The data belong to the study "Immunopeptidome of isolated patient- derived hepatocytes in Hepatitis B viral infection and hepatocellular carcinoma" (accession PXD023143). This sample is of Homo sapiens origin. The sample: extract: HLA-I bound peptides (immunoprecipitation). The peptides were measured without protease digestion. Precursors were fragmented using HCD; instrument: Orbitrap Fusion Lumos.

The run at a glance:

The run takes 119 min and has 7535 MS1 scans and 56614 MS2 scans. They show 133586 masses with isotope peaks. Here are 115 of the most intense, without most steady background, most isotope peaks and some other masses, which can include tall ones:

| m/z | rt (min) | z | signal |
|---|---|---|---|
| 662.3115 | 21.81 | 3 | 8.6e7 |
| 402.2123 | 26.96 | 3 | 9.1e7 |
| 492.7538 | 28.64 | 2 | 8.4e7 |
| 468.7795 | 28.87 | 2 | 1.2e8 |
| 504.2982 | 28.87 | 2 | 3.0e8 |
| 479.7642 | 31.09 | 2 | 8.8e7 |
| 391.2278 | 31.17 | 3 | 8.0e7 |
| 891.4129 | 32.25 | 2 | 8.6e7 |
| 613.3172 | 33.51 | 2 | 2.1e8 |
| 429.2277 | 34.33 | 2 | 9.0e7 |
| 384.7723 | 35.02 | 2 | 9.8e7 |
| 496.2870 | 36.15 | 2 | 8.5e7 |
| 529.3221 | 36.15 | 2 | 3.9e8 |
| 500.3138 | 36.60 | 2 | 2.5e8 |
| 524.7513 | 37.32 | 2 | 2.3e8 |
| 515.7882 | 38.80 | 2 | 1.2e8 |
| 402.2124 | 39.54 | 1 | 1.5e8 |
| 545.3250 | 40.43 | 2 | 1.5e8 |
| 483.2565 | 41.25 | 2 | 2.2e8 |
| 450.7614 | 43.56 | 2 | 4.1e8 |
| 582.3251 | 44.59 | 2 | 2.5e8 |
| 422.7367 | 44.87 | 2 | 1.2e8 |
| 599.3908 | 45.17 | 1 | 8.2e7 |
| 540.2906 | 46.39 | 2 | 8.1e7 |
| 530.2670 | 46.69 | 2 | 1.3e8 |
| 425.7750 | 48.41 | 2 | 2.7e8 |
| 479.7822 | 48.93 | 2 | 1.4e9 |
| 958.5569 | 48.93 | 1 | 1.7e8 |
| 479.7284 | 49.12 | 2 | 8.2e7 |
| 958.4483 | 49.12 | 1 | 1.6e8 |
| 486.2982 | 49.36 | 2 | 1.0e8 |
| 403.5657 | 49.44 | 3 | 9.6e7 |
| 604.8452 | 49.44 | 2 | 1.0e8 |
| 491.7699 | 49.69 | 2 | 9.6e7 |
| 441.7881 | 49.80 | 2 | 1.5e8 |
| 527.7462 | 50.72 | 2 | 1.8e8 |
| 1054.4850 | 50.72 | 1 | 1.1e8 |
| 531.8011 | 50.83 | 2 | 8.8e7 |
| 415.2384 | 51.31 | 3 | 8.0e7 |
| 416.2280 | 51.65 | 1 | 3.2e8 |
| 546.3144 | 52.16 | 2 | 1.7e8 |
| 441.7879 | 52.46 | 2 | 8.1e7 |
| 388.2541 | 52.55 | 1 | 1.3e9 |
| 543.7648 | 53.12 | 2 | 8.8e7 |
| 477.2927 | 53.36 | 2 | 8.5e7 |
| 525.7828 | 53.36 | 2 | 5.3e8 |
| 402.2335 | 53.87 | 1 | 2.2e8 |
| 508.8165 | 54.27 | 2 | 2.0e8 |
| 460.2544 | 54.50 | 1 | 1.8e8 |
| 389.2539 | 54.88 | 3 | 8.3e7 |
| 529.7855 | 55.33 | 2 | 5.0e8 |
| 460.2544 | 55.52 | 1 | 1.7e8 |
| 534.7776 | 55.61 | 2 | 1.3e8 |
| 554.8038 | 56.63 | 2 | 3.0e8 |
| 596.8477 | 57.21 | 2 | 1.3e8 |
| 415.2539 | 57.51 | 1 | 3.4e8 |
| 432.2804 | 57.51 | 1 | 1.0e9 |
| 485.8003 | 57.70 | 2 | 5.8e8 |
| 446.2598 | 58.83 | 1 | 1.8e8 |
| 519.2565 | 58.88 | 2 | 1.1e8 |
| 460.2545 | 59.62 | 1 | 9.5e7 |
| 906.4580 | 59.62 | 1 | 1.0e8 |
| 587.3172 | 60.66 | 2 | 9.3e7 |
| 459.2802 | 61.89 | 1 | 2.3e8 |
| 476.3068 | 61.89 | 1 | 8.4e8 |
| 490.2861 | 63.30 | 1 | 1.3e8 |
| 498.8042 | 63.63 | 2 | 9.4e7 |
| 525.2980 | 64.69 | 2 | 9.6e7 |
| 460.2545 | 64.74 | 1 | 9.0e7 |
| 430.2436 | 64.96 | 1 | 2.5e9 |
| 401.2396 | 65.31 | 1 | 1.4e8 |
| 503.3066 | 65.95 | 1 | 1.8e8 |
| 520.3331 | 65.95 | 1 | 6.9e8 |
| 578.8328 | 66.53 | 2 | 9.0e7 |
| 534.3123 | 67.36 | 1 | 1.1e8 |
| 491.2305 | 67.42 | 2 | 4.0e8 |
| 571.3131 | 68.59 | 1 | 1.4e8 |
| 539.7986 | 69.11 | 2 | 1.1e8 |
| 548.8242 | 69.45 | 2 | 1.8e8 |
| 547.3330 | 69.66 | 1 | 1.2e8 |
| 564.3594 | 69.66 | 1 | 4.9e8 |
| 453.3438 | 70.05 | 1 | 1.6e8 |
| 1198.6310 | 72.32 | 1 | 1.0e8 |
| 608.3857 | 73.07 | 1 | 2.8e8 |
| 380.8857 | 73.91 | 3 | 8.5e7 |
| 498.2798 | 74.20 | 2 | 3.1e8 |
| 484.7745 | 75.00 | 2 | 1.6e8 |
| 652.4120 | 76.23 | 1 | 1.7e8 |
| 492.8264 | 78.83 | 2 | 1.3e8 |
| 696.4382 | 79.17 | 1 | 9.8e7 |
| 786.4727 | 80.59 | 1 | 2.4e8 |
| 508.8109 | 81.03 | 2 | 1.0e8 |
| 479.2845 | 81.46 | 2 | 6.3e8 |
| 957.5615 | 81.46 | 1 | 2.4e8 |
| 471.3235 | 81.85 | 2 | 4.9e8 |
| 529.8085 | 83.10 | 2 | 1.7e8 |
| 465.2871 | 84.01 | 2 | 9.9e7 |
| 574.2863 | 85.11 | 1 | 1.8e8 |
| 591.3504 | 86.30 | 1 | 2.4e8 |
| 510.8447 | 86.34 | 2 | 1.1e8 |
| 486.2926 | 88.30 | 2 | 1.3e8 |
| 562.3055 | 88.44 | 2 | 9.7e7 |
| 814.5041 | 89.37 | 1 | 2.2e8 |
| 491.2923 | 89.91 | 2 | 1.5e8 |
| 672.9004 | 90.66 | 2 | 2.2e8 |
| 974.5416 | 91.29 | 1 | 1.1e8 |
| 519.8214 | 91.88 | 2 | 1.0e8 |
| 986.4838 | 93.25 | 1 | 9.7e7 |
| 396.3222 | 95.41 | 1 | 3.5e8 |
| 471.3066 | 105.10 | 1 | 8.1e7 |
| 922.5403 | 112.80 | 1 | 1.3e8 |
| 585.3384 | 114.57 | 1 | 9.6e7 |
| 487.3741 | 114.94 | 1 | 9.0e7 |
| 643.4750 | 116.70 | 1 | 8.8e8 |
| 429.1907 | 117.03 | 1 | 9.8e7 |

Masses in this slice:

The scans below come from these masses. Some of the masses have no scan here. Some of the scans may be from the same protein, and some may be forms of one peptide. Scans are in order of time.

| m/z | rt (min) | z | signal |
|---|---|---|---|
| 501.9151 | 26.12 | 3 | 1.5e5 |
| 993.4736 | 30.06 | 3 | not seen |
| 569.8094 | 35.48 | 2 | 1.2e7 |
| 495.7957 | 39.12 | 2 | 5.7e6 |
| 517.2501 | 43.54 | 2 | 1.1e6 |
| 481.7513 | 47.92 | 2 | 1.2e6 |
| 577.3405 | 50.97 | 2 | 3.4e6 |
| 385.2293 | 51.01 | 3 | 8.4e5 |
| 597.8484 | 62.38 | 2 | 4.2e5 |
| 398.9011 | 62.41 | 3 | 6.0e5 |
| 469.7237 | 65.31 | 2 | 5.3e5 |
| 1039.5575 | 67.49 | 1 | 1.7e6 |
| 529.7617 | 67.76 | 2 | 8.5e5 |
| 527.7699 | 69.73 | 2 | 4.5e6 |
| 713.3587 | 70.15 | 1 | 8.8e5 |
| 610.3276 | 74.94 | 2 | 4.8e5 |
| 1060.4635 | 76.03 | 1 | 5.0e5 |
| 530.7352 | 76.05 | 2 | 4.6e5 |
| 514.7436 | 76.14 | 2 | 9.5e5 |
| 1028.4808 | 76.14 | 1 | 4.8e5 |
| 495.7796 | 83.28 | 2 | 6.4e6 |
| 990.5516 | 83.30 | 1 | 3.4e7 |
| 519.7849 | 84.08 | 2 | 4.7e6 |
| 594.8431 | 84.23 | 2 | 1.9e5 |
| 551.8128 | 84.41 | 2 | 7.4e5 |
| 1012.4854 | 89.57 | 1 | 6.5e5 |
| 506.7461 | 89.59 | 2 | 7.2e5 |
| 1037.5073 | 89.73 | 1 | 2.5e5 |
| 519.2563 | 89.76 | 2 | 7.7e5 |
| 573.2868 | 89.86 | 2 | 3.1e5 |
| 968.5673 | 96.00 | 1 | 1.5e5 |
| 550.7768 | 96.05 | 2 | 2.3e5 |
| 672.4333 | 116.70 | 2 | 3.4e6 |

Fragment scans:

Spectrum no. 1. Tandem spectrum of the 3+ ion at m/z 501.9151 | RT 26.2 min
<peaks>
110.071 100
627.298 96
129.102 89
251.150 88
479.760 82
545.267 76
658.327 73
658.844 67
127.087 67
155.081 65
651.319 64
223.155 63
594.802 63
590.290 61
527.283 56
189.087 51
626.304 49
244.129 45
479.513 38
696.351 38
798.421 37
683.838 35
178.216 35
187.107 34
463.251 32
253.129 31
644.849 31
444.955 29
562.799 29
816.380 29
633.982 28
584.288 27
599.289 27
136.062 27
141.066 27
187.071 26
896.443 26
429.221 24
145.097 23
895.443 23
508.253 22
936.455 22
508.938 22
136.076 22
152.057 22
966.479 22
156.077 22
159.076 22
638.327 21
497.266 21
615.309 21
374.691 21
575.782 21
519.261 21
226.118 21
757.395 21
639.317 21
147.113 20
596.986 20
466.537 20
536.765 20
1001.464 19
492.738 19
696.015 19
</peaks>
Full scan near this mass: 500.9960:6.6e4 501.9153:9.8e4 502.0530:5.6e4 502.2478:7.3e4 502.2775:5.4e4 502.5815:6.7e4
Peptide matches:
  HLSEAAAQGRETPH, almost certain
From: Glutaminase liver isoform, mitochondrial (GLS2, Q9UI32)
Fragment matches: imm. H = 110.07, y_12 2+ = 627.30, b_2 = 251.15, a_2 = 223.16, b_12 2+ = 626.30, y_6 = 696.35, y_13 2+ = 683.84, y_2 = 253.13, y_8 = 895.44, y_9 = 966.48, y_1 = 156.08, b_11 2+ = 575.78, y_10 2+ = 519.26, y_5 = 639.32

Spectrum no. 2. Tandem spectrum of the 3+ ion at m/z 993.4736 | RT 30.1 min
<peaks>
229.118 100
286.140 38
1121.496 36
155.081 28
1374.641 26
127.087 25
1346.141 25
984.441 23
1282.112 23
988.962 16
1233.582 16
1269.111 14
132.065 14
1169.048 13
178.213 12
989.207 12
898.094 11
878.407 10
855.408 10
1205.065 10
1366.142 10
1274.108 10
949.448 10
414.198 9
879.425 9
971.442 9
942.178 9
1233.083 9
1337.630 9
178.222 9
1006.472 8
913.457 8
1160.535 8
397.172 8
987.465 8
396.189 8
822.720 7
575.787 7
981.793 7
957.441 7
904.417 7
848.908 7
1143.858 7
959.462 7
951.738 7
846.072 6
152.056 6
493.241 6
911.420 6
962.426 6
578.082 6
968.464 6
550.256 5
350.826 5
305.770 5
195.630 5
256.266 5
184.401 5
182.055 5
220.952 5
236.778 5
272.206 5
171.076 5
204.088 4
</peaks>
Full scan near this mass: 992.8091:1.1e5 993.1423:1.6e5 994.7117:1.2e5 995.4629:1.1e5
Peptide matches: no reliable match

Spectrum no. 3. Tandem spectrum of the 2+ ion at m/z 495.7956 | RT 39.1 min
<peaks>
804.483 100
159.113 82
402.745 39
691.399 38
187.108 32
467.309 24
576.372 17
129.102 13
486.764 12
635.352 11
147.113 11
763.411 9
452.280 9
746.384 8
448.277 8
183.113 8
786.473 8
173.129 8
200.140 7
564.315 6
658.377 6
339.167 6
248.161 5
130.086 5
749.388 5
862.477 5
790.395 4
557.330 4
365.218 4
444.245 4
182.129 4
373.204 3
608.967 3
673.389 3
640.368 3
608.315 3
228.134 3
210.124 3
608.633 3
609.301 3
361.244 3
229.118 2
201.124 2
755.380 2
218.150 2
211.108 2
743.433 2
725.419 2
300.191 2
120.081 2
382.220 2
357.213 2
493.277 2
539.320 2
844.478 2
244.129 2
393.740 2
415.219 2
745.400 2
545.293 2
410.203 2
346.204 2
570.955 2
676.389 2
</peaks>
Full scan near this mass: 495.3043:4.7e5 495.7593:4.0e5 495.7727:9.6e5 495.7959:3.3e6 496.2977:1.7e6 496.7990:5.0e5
Peptide matches:
  SVLDKSLTK, almost certain
From: Probable helicase with zinc finger domain (HELZ, P42694)
Fragment matches: y_7 = 804.48, a_2 = 159.11, y_7 2+ = 402.75, y_6 = 691.40, b_2 = 187.11, y_5 = 576.37, y_1-H2O = 129.10, y_1 = 147.11, y_8 2+ = 452.28, y_4 = 448.28, internal SL-H2O = 183.11, y_7-H2O = 786.47, internal SL-CO = 173.13, y_2 = 248.16, y_1-NH3 = 130.09, internal LDKS = 444.25, y_6-H2O = 673.39, y_3 = 361.24, internal LD = 229.12, internal SL = 201.12, b_7 = 743.43, b_7-H2O = 725.42, b_3 = 300.19, internal LDK = 357.21, b_8 = 844.48, internal DK = 244.13, y_7-H2O 2+ = 393.74, b_4 = 415.22, y_6 2+ = 346.20
Probable second peptide in the scan: QVQAAQFAK/2 at m/z 495.77, with y_2 = 218.15, b_2 = 228.13, y_3 = 365.22, y_4 = 493.28, y_5 = 564.32, y_6 = 635.35, y_7 = 763.41, y_8 = 862.48

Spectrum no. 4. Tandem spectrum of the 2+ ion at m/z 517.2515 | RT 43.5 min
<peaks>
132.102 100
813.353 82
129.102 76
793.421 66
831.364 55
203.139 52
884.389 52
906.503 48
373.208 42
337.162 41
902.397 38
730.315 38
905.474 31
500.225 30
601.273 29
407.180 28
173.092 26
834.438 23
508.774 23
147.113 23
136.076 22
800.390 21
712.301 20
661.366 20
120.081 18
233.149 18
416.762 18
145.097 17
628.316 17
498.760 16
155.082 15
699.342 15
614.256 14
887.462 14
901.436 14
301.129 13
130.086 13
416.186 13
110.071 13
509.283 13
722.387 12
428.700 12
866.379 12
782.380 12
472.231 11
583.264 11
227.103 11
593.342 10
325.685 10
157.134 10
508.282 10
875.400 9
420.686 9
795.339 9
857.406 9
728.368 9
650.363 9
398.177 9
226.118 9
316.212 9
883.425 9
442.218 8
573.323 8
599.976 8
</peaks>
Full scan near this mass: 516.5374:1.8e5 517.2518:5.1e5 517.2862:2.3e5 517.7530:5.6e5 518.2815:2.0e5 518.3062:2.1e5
Peptide matches:
  AQHYTETAL, almost certain
From: SRSF protein kinase 2 (SRPK2, P78362)
Fragment matches: y_1 = 132.10, b_7-H2O = 813.35, b_7 = 831.36, y_2 = 203.14, b_8-H2O = 884.39, b_3 = 337.16, b_8 = 902.40, b_6 = 730.32, b_4 = 500.23, b_5 = 601.27, b_7-H2O 2+ = 407.18, internal TA = 173.09, imm. Y = 136.08, b_6-H2O = 712.30, internal TA-CO = 145.10, internal TA-H2O = 155.08, internal HY = 301.13, b_7 2+ = 416.19, imm. H = 110.07, a_4 = 472.23, b_5-H2O = 583.26
Probable second peptide in the scan: KANFSLPEK/2 at m/z 517.29, with y_1 = 147.11, y_3 = 373.21, y_5 = 573.32, b_6 = 661.37, y_7 = 834.44, b_8 = 887.46, y_8 = 905.47

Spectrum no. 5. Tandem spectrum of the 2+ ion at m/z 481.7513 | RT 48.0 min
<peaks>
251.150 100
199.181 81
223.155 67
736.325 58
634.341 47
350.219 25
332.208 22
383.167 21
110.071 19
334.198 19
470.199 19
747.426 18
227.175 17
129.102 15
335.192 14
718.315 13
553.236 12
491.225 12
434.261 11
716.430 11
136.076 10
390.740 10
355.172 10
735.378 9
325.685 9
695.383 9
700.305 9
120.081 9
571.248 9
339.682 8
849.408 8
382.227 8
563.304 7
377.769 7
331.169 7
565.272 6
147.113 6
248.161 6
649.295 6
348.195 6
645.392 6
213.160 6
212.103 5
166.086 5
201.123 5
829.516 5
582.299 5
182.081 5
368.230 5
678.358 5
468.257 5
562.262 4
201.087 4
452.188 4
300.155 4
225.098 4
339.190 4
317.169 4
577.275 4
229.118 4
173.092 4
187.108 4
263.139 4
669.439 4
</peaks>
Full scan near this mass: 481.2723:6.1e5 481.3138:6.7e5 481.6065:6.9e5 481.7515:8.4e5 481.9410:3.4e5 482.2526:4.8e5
Peptide matches:
  LISSAHSTF, almost certain
From: Probable helicase with zinc finger domain (HELZ, P42694)
Fragment matches: a_2 = 199.18, y_7 = 736.33, internal SSAH = 383.17, imm. H = 110.07, b_2 = 227.18, y_7-H2O = 718.32, y_4 = 491.23, imm. F = 120.08, b_7-H2O 2+ = 339.68, y_8 = 849.41, y_6 = 649.30, y_1 = 166.09, b_7-H2O = 678.36, y_5 = 562.26

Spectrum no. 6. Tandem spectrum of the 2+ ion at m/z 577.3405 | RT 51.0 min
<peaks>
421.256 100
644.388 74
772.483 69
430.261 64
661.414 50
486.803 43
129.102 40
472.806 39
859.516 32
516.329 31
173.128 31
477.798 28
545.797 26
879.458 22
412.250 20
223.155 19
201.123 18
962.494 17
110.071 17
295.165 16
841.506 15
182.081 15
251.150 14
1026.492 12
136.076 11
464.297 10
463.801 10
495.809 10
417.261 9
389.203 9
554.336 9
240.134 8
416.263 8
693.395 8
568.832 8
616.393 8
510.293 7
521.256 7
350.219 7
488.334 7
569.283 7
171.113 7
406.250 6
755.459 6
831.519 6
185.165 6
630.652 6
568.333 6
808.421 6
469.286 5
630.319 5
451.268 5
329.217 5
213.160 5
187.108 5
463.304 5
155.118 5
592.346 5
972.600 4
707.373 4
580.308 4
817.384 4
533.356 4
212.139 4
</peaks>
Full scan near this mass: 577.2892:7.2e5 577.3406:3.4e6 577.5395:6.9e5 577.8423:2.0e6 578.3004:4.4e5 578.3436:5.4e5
Peptide matches:
  RIFVQKSIY, almost certain
From: 2-aminomuconic semialdehyde dehydrogenase (ALDH8A1, Q9H2A2)
Fragment matches: b_7-H2O 2+ = 421.26, b_5 = 644.39, b_6 = 772.48, b_7 2+ = 430.26, b_8 2+ = 486.80, b_7 = 859.52, b_4 = 516.33, internal SI-CO = 173.13, b_8-H2O 2+ = 477.80, internal SI = 201.12, y_2 = 295.17, b_7-H2O = 841.51, y_1 = 182.08, imm. Y = 136.08, b_3 = 417.26, parent-NH3 2+ = 568.83, a_5 = 616.39, y_4 = 510.29, a_4 = 488.33, b_6-NH3 = 755.46, a_7 = 831.52, parent-H2O 2+ = 568.33, internal KSI = 329.22, b_8 = 972.60

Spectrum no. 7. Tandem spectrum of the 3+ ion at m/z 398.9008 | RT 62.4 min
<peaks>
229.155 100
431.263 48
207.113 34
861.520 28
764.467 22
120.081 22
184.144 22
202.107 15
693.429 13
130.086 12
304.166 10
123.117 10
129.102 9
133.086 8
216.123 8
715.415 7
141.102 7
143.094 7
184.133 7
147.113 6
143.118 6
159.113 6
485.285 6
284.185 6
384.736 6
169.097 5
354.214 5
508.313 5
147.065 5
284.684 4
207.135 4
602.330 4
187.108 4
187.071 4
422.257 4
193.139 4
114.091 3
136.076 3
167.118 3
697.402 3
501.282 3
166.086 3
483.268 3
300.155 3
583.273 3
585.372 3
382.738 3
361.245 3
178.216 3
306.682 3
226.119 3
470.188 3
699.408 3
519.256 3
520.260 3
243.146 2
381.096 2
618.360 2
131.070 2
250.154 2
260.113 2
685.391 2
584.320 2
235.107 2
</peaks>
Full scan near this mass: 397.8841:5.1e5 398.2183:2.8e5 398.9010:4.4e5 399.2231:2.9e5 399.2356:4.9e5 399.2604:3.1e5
Peptide matches:
  VSFPAGKFTIK, almost certain
From: Putative phospholipase B-like 2 (PLBD2, Q8NHP8)
Fragment matches: y_8 2+ = 431.26, y_8 = 861.52, y_7 = 764.47, imm. F = 120.08, y_6 = 693.43, y_1-NH3 = 130.09, y_1-H2O = 129.10, y_1 = 147.11, a_2 = 159.11, b_2-H2O = 169.10, internal PAGK = 354.21, y_4 = 508.31, internal PAGKFT = 602.33, b_2 = 187.11, y_8-H2O 2+ = 422.26, internal PAGKF = 501.28, y_7 2+ = 382.74, y_3 = 361.25, internal PAG = 226.12

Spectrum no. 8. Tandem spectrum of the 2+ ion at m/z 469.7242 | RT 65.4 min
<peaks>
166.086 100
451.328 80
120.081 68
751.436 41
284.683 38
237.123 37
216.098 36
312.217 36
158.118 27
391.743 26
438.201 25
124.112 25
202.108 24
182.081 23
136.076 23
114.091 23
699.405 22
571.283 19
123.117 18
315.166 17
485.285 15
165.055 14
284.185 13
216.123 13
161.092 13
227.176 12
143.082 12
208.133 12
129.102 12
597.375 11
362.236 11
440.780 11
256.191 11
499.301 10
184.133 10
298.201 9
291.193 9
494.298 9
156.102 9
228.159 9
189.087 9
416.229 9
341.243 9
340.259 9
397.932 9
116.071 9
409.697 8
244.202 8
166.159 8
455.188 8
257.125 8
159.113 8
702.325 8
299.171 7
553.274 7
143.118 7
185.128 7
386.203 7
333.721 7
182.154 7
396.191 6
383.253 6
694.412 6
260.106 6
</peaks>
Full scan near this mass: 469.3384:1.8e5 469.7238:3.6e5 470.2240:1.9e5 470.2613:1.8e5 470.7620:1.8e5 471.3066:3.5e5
Peptide matches:
  SQVAQGMAF, almost certain
From: Macrophage colony-stimulating factor 1 receptor (CSF1R, P07333)
Fragment matches: y_1 = 166.09, imm. F = 120.08, y_2 = 237.12, b_2 = 216.10, b_6 = 571.28, b_3 = 315.17, internal AQG = 257.13, b_7 = 702.33, internal QVA = 299.17, b_6-H2O = 553.27, b_4 = 386.20, internal GMA = 260.11

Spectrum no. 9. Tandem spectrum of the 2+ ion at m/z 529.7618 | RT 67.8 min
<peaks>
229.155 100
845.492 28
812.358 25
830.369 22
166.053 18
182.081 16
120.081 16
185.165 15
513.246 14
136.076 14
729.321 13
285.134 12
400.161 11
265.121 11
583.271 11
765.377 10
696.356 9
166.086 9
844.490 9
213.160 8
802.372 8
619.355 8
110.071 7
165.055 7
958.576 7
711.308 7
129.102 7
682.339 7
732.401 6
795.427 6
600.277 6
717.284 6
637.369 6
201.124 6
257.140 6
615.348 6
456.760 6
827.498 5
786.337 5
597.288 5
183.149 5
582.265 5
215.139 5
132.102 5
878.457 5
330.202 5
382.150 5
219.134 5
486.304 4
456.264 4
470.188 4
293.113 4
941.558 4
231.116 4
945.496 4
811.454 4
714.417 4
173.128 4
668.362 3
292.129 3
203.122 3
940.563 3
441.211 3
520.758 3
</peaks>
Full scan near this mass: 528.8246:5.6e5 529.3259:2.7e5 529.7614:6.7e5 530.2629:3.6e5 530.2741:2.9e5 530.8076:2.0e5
Peptide matches:
  HFDISETPI, almost certain
From: Protein furry homolog-like (FRYL, O94915) (or a close relative)
Fragment matches: y_2 = 229.16, b_7-H2O = 812.36, b_7 = 830.37, imm. F = 120.08, b_4 = 513.25, b_6 = 729.32, b_2 = 285.13, b_3 = 400.16, a_7 = 802.37, imm. H = 110.07, b_6-H2O = 711.31, b_5 = 600.28, internal IS = 201.12, a_2 = 257.14, b_5-H2O = 582.27, y_1 = 132.10, y_3 = 330.20, b_3-H2O = 382.15, internal IS-CO = 173.13, parent-H2O 2+ = 520.76

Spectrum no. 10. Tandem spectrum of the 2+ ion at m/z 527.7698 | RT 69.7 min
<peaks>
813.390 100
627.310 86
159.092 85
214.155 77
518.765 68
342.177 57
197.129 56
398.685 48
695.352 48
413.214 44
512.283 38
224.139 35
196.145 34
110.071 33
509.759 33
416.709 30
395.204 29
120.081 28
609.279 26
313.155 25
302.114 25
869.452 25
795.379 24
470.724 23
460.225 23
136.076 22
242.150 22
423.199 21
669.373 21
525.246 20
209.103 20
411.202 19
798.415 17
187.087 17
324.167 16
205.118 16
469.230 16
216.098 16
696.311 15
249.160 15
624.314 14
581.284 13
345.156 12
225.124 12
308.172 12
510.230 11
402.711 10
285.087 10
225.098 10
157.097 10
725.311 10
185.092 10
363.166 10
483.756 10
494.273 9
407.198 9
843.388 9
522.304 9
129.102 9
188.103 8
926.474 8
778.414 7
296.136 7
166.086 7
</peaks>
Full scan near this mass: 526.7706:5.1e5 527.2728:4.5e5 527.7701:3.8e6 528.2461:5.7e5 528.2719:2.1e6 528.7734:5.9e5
Peptide matches:
  QLWDVAHSV, almost certain
From: Glycogen [starch] synthase, liver (GYS2, P54840)
Fragment matches: y_7 = 813.39, y_6 = 627.31, imm. W = 159.09, a_2 = 214.16, parent-H2O 2+ = 518.77, y_3 = 342.18, b_6-H2O = 695.35, y_4 = 413.21, y_5 = 512.28, b_2-H2O = 224.14, imm. H = 110.07, b_7-H2O 2+ = 416.71, y_4-H2O = 395.20, internal WD = 302.11, y_7-H2O = 795.38, b_8-H2O 2+ = 460.23, b_2 = 242.15, internal DVAH = 423.20, b_4-H2O = 525.25, internal AH = 209.10, b_3-NH3 = 411.20, y_3-H2O = 324.17, y_2 = 205.12, b_8 2+ = 469.23, b_5-H2O = 624.31, b_2-NH3 = 225.12, internal VAH = 308.17, internal HS = 225.10, y_5-H2O = 494.27, y_7 2+ = 407.20, y_8 = 926.47, internal AHS = 296.14

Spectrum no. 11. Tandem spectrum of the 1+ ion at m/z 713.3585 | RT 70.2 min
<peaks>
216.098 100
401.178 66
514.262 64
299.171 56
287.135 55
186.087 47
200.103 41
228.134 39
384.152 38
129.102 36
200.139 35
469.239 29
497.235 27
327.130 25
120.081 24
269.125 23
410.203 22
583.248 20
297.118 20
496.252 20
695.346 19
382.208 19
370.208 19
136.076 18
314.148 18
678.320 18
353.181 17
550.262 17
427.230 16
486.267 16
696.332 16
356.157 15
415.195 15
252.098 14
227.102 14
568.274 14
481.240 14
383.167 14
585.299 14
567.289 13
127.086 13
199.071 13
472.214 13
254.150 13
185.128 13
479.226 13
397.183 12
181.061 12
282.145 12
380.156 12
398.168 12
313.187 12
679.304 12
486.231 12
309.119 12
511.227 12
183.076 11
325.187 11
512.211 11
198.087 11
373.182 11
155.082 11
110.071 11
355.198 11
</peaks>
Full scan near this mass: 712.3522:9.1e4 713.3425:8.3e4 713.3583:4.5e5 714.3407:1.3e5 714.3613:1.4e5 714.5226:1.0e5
Peptide matches:
  GAAVAGNPG, highly likely
From: Transcriptional activator MN1 (MN1, Q10571)
Fragment matches: y_6 = 514.26, b_4 = 299.17, y_3 = 287.14, b_3 = 200.10, internal VAG = 228.13, y_6-NH3 = 497.24, y_4-NH3 = 327.13, y_3-H2O = 269.13, parent-H2O = 695.35, b_5 = 370.21, b_6 = 427.23, parent-NH3 = 696.33, y_5 = 415.20, y_7-NH3 = 568.27, y_7 = 585.30, y_5-NH3 = 398.17, internal AAVA = 313.19, y_2-H2O = 155.08

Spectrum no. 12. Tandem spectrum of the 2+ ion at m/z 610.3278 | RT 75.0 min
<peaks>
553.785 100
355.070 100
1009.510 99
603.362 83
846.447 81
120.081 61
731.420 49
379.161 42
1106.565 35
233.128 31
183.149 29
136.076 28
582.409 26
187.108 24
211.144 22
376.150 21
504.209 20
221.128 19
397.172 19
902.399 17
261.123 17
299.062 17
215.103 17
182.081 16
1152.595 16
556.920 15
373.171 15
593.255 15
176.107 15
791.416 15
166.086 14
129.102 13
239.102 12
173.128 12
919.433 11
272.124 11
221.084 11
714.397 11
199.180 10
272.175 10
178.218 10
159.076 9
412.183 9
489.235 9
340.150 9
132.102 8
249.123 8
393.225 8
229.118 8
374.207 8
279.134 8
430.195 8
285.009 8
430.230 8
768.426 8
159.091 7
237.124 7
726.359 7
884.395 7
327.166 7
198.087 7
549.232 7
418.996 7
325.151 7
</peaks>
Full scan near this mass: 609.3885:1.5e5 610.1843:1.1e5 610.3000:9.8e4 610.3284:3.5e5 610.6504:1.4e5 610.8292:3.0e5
Peptide matches:
  LPYDQPLRAF, almost certain
From: Probable serine carboxypeptidase CPVL (CPVL, Q9H3G5)
Fragment matches: y_9 2+ = 553.79, y_8 = 1009.51, y_5 = 603.36, y_7 = 846.45, imm. F = 120.08, y_6 = 731.42, y_9 = 1106.57, internal PY-CO = 233.13, a_2 = 183.15, imm. Y = 136.08, b_2 = 211.14, internal PYD = 376.15, internal PYDQ = 504.21, internal PY = 261.12, y_1 = 166.09, y_6-NH3 = 714.40, b_4 = 489.24, y_3 = 393.23, b_3 = 374.21, y_2 = 237.12

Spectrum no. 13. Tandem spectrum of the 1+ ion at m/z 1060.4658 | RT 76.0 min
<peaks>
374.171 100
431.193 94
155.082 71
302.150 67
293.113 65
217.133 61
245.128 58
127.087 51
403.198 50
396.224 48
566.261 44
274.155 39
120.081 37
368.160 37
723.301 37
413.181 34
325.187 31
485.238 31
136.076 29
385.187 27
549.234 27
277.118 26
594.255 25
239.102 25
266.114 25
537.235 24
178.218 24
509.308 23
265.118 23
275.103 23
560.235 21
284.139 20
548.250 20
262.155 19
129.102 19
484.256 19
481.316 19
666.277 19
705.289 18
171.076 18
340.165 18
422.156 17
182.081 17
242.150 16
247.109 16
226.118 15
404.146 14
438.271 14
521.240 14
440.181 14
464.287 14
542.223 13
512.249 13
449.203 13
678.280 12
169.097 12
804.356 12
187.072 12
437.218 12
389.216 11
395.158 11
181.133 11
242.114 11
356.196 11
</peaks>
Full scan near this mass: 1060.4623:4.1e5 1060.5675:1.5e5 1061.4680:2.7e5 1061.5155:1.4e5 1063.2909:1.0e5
Peptide matches:
  GPFEYEVGY, almost certain
From: Putative phospholipase B-like 2 (PLBD2, Q8NHP8)
Fragment matches: internal PFE = 374.17, b_4 = 431.19, b_2 = 155.08, b_3 = 302.15, a_2 = 127.09, a_4 = 403.20, a_5 = 566.26, a_3 = 274.16, imm. F = 120.08, b_6 = 723.30, b_4-H2O = 413.18, imm. Y = 136.08, b_5 = 594.26, y_2 = 239.10, internal PFEY = 537.24, internal PFEYE = 666.28, b_6-H2O = 705.29, internal EYE = 422.16, y_1 = 182.08, internal EYE-H2O = 404.15, internal FEY = 440.18, y_4-H2O = 449.20, b_7-H2O = 804.36

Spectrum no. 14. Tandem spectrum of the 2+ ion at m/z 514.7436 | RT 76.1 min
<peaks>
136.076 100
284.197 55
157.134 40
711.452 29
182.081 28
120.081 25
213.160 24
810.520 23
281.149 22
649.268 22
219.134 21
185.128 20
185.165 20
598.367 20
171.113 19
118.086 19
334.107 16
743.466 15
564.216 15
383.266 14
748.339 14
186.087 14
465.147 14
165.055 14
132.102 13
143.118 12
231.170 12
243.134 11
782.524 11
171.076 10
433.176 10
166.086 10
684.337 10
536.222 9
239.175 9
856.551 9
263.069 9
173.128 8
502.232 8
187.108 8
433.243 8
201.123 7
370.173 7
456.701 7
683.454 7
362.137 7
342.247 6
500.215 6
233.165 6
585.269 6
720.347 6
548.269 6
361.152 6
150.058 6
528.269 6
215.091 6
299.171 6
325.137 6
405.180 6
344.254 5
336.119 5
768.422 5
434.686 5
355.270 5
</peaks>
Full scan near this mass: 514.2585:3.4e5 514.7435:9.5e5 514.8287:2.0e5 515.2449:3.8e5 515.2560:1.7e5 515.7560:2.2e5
Peptide matches:
  ALMADM[+15.9949]VYV, highly likely
  ALM[+15.9949]ADMVYV, less likely
From: U5 small nuclear ribonucleoprotein 200 kDa helicase (SNRNP200, O75643)
Fragment matches, assuming the first: imm. Y = 136.08, a_2 = 157.13, y_2 = 281.15, b_6 = 649.27, b_2 = 185.13, y_1 = 118.09, internal ADM[+15.9949] = 334.11, b_7 = 748.34, internal MADM[+15.9949] = 465.15, internal ADM[+15.9949]V = 433.18, b_7-CH4SO = 684.34, b_5 = 502.23, internal DM[+15.9949]V = 362.14, b_6-CH4SO = 585.27, a_7 = 720.35

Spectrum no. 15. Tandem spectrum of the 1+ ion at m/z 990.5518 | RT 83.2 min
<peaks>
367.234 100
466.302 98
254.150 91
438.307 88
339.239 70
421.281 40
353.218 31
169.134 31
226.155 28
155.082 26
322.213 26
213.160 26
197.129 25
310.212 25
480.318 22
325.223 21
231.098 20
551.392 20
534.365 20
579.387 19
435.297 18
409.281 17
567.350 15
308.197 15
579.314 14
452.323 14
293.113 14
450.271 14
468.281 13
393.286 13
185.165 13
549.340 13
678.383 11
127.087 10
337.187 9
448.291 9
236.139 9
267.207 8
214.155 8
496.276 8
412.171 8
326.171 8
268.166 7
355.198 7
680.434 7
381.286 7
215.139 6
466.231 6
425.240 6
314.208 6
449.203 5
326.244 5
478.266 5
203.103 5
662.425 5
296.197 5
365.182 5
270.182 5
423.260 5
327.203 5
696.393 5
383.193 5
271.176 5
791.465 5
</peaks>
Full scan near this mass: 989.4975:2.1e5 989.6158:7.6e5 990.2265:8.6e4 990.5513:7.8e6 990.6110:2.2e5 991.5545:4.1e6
Peptide matches:
  GPVLVITEY, almost certain
From: Macrophage colony-stimulating factor 1 receptor (CSF1R, P07333)
Fragment matches: b_4 = 367.23, b_5 = 466.30, b_3 = 254.15, a_5 = 438.31, a_4 = 339.24, a_3 = 226.16, b_2 = 155.08, internal PVL = 310.21, a_6 = 551.39, b_6 = 579.39, internal PVLV = 409.28, y_2-H2O = 293.11, a_2 = 127.09, b_5-H2O = 448.29, y_3 = 412.17, b_7 = 680.43, internal VIT = 314.21, internal LVI = 326.24, b_7-H2O = 662.43, internal VIT-H2O = 296.20, b_8-H2O = 791.47

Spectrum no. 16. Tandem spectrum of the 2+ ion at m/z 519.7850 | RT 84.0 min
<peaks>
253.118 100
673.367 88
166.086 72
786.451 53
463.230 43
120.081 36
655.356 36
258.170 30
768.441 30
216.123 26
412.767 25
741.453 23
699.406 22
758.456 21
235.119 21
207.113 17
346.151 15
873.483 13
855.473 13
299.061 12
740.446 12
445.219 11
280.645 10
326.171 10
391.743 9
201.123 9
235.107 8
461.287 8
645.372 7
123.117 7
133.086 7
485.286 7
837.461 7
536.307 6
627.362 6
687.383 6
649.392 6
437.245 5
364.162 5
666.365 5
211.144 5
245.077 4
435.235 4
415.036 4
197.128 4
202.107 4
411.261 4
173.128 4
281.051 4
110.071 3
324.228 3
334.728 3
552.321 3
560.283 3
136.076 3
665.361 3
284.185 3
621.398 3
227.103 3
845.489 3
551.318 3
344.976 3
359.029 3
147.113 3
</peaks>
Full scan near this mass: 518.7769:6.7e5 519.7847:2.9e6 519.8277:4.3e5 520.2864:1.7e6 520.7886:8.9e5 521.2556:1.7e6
Peptide matches:
  HPEVPLISF, almost certain
From: 2-aminomuconic semialdehyde dehydrogenase (ALDH8A1, Q9H2A2)
Fragment matches: y_2 = 253.12, b_6 = 673.37, y_1 = 166.09, b_7 = 786.45, b_4 = 463.23, imm. F = 120.08, b_6-H2O = 655.36, b_7-H2O = 768.44, a_7 = 758.46, b_2 = 235.12, b_3-H2O = 346.15, b_8 = 873.48, b_8-H2O = 855.47, b_4-H2O = 445.22, b_5 2+ = 280.65, internal PEV = 326.17, internal IS = 201.12, y_2-H2O = 235.11, a_6 = 645.37, internal PEVPL = 536.31, internal PEVPLI = 649.39, b_8 2+ = 437.25, b_3 = 364.16, internal PL = 211.14, a_4 = 435.24, internal VP = 197.13, internal PLIS = 411.26, internal IS-CO = 173.13, imm. H = 110.07, internal PLI = 324.23, b_5 = 560.28, internal PE = 227.10, a_8 = 845.49

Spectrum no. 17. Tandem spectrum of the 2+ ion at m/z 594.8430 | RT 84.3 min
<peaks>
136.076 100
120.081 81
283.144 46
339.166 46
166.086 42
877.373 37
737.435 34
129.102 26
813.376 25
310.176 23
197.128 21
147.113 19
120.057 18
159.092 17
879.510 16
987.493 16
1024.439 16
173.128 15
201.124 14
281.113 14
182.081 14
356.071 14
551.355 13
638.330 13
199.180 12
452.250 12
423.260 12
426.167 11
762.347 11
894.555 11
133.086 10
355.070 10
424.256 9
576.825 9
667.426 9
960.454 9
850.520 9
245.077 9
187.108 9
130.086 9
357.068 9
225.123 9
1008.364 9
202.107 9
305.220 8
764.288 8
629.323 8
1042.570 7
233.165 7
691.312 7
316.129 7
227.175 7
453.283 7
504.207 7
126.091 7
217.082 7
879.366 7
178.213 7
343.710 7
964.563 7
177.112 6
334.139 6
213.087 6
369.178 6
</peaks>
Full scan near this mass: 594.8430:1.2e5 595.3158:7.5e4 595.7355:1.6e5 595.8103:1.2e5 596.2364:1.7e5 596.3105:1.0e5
Peptide matches:
  [-17.0265]-QINLWKIYK, almost certain
From: AT-rich interactive domain-containing protein 5A (ARID5A, Q03989)
Fragment matches: imm. Y = 136.08, b_3 = 339.17, y_5 = 737.44, y_1-H2O = 129.10, y_2 = 310.18, a_2 = 197.13, y_1 = 147.11, imm. W = 159.09, b_7 = 879.51, y_4 = 551.36, b_5 = 638.33, b_4 = 452.25, y_3 = 423.26, a_4 = 424.26, y_6 = 850.52, y_1-NH3 = 130.09, b_2 = 225.12, b_8 = 1042.57, y_7 = 964.56

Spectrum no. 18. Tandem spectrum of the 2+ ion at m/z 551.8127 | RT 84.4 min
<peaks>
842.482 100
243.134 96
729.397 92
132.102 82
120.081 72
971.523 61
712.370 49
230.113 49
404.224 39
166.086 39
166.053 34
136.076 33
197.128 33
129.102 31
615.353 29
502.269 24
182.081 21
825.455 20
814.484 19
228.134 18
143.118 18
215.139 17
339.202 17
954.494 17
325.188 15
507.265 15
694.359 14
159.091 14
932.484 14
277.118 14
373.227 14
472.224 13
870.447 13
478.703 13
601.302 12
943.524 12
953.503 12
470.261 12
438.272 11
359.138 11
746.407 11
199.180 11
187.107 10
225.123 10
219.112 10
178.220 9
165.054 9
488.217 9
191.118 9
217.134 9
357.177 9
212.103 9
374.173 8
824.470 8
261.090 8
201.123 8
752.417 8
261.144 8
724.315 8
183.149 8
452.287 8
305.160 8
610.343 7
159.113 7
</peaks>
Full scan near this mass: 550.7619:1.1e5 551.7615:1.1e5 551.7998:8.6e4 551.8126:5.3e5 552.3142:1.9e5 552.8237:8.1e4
Peptide matches:
  KLMELNLEI, almost certain
From: Protein furry homolog-like (FRYL, O94915)
Fragment matches: b_7 = 842.48, y_2-H2O = 243.13, b_6 = 729.40, y_1 = 132.10, b_8 = 971.52, b_6-NH3 = 712.37, b_5 = 615.35, b_4 = 502.27, b_7-NH3 = 825.46, a_7 = 814.48, internal LN = 228.13, b_8-NH3 = 954.49, b_3 = 373.23, a_8 = 943.52, y_4-H2O = 470.26, internal MELN = 488.22, internal ELN = 357.18, internal LME = 374.17, b_7-H2O = 824.47, internal ME = 261.09, y_2 = 261.14

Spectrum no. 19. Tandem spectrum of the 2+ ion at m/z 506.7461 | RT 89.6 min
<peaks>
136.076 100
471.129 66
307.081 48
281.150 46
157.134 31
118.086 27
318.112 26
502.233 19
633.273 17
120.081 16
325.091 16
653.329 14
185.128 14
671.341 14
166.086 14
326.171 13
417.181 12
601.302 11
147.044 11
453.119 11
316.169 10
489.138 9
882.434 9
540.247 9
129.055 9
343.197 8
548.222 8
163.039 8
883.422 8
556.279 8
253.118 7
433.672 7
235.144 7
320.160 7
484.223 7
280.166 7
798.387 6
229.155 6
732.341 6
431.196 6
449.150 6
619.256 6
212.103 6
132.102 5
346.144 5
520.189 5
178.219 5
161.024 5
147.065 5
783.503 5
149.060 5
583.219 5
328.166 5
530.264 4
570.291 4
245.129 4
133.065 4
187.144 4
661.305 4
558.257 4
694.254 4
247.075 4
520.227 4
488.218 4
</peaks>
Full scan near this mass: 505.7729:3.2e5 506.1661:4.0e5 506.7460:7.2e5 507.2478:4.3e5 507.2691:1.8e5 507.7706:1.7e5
Against scan 14, the neutral mass is about 16.00 Da lighter. Recurring here: that scan's b_2, b_5, y_1 and y_2. Shifted by that mass: scan 14's b_6 to 633.27, b_7 to 732.34.
Peptide matches:
  ALMADMVYV, almost certain
From: U5 small nuclear ribonucleoprotein 200 kDa helicase (SNRNP200, O75643)
Fragment matches: imm. Y = 136.08, y_2 = 281.15, a_2 = 157.13, y_1 = 118.09, internal MAD = 318.11, b_5 = 502.23, b_6 = 633.27, b_2 = 185.13, internal ADMV = 417.18, b_3 = 316.17, b_5-H2O = 484.22, b_7 = 732.34, internal LMAD = 431.20, internal MADM = 449.15, internal DMV = 346.14

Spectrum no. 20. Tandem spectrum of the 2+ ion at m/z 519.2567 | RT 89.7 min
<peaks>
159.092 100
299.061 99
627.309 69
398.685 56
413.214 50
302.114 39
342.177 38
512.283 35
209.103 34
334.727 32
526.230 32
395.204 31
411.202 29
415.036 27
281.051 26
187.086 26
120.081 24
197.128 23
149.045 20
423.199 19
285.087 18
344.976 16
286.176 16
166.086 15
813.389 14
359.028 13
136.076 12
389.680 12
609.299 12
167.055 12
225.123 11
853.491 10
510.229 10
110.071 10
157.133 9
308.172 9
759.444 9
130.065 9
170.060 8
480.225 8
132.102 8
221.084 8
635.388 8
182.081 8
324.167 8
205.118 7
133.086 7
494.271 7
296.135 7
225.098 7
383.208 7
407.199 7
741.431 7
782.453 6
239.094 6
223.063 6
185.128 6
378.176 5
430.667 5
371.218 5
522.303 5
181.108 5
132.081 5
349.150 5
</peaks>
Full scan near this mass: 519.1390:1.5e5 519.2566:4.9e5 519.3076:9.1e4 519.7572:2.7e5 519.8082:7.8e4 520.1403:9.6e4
Against scan 10, this peptide measures about 17.03 Da lighter. Recurring here: that scan's y_2, y_3, y_4, y_5, y_6, y_7 and y_7 2+. Shifted by that mass: that scan's b_2 to 225.12.
Peptide matches:
  [-17.0265]-QLWDVAHSV, almost certain
From: Glycogen [starch] synthase, liver (GYS2, P54840)
Fragment matches: imm. W = 159.09, y_6 = 627.31, y_4 = 413.21, internal WD = 302.11, y_3 = 342.18, y_5 = 512.28, internal AH = 209.10, b_4 = 526.23, y_4-H2O = 395.20, b_3 = 411.20, a_2 = 197.13, internal DVAH = 423.20, y_7 = 813.39, y_6-H2O = 609.30, b_2 = 225.12, imm. H = 110.07, internal VAH = 308.17, y_3-H2O = 324.17, y_2 = 205.12, y_5-H2O = 494.27, internal AHS = 296.14, internal HS = 225.10, a_3 = 383.21, y_7 2+ = 407.20, internal AH-CO = 181.11

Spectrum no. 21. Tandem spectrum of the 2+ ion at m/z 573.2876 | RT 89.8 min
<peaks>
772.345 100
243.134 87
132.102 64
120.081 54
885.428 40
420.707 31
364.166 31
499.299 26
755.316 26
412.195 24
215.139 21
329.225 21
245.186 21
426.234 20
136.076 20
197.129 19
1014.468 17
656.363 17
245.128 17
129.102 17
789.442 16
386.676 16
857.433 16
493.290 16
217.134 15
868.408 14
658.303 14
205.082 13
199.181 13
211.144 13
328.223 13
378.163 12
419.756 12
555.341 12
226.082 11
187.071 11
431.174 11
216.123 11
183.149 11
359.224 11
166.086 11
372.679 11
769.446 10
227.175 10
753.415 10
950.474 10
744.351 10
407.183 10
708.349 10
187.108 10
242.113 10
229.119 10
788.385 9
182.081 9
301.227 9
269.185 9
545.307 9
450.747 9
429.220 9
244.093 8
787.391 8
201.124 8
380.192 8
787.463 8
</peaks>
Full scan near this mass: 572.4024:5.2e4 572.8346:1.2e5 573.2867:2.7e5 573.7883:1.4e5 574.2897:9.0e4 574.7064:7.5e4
Peptide matches:
  LPWM[+15.9949]NNIEL, highly likely
From: Protein furry homolog-like (FRYL, O94915)
Fragment matches: b_6 = 772.35, y_2-H2O = 243.13, y_1 = 132.10, b_7 = 885.43, b_6-NH3 = 755.32, b_8 = 1014.47, a_7 = 857.43, b_7-NH3 = 868.41, b_5 = 658.30, b_2 = 211.14, internal PWM[+15.9949] = 431.17, a_2 = 183.15, b_8-CH4SO = 950.47, a_6 = 744.35, b_6-CH4SO = 708.35

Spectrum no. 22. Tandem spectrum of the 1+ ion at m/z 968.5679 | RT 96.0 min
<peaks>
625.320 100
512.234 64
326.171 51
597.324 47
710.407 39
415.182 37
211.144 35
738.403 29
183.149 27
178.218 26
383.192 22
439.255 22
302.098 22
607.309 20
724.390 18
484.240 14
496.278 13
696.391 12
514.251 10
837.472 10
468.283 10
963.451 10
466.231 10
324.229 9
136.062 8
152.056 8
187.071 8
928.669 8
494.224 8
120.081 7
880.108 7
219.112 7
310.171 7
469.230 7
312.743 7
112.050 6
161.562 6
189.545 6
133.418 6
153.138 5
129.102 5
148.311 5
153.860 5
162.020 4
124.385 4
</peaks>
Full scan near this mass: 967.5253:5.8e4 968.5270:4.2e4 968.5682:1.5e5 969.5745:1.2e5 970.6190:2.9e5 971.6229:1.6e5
Peptide matches:
  LPLDGELVL, almost certain
From: Protein amnionless (AMN, Q9BXJ7)
Fragment matches: b_6 = 625.32, internal PLDGE = 512.23, internal PLD = 326.17, a_6 = 597.32, a_7 = 710.41, internal LDGE = 415.18, b_2 = 211.14, b_7 = 738.40, a_2 = 183.15, internal PLDG = 383.19, b_4 = 439.26, internal DGE = 302.10, b_6-H2O = 607.31, b_5 = 496.28, b_8 = 837.47, a_5 = 468.28, b_3 = 324.23

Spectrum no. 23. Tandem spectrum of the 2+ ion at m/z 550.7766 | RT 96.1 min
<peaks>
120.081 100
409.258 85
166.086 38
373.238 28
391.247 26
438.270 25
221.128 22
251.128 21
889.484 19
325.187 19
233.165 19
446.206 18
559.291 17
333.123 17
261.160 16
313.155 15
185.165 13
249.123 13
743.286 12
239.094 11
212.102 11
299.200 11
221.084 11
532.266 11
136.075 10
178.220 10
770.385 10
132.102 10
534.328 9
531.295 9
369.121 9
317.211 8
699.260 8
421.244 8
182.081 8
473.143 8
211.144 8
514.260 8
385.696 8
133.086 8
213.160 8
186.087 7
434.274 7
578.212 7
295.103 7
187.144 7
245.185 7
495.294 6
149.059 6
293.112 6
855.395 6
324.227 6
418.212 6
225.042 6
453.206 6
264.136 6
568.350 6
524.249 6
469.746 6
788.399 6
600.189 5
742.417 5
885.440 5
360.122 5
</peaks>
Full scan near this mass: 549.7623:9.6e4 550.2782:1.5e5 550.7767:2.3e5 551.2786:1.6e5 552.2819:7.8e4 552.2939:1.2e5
Peptide matches:
  GQM[+15.9949]LLQTFF, almost certain
From: Caspase-4 (CASP4, P49662)
Fragment matches: imm. F = 120.08, y_1 = 166.09, b_4 = 446.21, b_5 = 559.29, b_3 = 333.12, y_2 = 313.16, b_7-H2O = 770.39, a_5 = 531.30, b_2 = 186.09, b_5-CH4SO = 495.29, a_4 = 418.21, y_4-H2O = 524.25, b_7 = 788.40

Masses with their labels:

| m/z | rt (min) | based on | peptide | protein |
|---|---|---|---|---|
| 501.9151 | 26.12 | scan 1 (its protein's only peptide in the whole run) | HLSEAAAQGRETPH | GLS2 (rests on one peptide) |
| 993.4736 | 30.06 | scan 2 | unlabelled | - |
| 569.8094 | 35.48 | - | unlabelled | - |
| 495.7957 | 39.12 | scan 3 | SVLDKSLTK | HELZ |
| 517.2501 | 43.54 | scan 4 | AQHYTETAL | SRPK2 |
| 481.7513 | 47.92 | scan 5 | LISSAHSTF | HELZ |
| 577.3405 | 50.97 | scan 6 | RIFVQKSIY | ALDH8A1 |
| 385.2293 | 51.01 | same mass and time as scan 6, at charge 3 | RIFVQKSIY | ALDH8A1 |
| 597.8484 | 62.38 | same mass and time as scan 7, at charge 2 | VSFPAGKFTIK | PLBD2 |
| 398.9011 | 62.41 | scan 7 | VSFPAGKFTIK | PLBD2 |
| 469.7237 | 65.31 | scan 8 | SQVAQGMAF | CSF1R |
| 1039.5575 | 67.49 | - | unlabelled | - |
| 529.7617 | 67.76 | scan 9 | HFDISETPI | FRYL (or a close relative) |
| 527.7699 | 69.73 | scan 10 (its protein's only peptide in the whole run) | QLWDVAHSV | GYS2 (rests on one peptide) |
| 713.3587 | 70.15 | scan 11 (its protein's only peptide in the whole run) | GAAVAGNPG | MN1 (rests on one peptide) |
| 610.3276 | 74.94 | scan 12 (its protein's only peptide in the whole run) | LPYDQPLRAF | CPVL (rests on one peptide) |
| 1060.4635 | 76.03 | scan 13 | GPFEYEVGY | PLBD2 |
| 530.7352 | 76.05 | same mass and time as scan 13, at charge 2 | GPFEYEVGY | PLBD2 |
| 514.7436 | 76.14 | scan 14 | ALMADM[+15.9949]VYV (site uncertain) | SNRNP200 |
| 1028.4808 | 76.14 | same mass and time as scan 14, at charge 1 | ALMADM[+15.9949]VYV (site uncertain) | SNRNP200 |
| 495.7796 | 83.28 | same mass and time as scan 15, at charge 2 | GPVLVITEY | CSF1R |
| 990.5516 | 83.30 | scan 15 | GPVLVITEY | CSF1R |
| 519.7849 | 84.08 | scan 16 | HPEVPLISF | ALDH8A1 |
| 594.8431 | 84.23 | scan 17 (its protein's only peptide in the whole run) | [-17.0265]-QINLWKIYK | ARID5A (rests on one peptide) |
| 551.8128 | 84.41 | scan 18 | KLMELNLEI | FRYL |
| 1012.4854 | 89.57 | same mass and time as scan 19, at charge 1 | ALMADMVYV | SNRNP200 |
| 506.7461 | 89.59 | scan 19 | ALMADMVYV | SNRNP200 |
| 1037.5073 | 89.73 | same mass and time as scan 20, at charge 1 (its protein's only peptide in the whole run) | [-17.0265]-QLWDVAHSV | GYS2 (rests on one peptide) |
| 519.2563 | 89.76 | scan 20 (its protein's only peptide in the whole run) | [-17.0265]-QLWDVAHSV | GYS2 (rests on one peptide) |
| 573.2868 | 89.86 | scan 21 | LPWM[+15.9949]NNIEL | FRYL |
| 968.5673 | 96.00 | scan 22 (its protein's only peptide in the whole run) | LPLDGELVL | AMN (rests on one peptide) |
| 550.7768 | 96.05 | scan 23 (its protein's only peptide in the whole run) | GQM[+15.9949]LLQTFF | CASP4 (rests on one peptide) |
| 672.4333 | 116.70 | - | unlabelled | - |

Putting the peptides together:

- Scans 3 and 5: 2 peptides of Probable helicase with zinc finger domain (HELZ, P42694). These scans cover residues 445-453 and 746-754 of its 1942 residues.
- Scans 6 and 16: 2 peptides of 2-aminomuconic semialdehyde dehydrogenase (ALDH8A1, Q9H2A2). These scans cover residues 221-229 and 292-300 of its 487 residues.
- Scans 7 and 13: 2 peptides of Putative phospholipase B-like 2 (PLBD2, Q8NHP8). These scans cover residues 143-151 and 200-210 of its 589 residues.
- Scans 8 and 15: 2 peptides of Macrophage colony-stimulating factor 1 receptor (CSF1R, P07333). These scans cover residues 657-665 and 760-768 of its 972 residues.
- Scans 9, 18 and 21: 3 peptides of Protein furry homolog-like (FRYL, O94915). These scans cover residues 1310-1318, 2296-2304 and 2978-2986 of its 3013 residues. 1 of the peptides could also come from a close relative.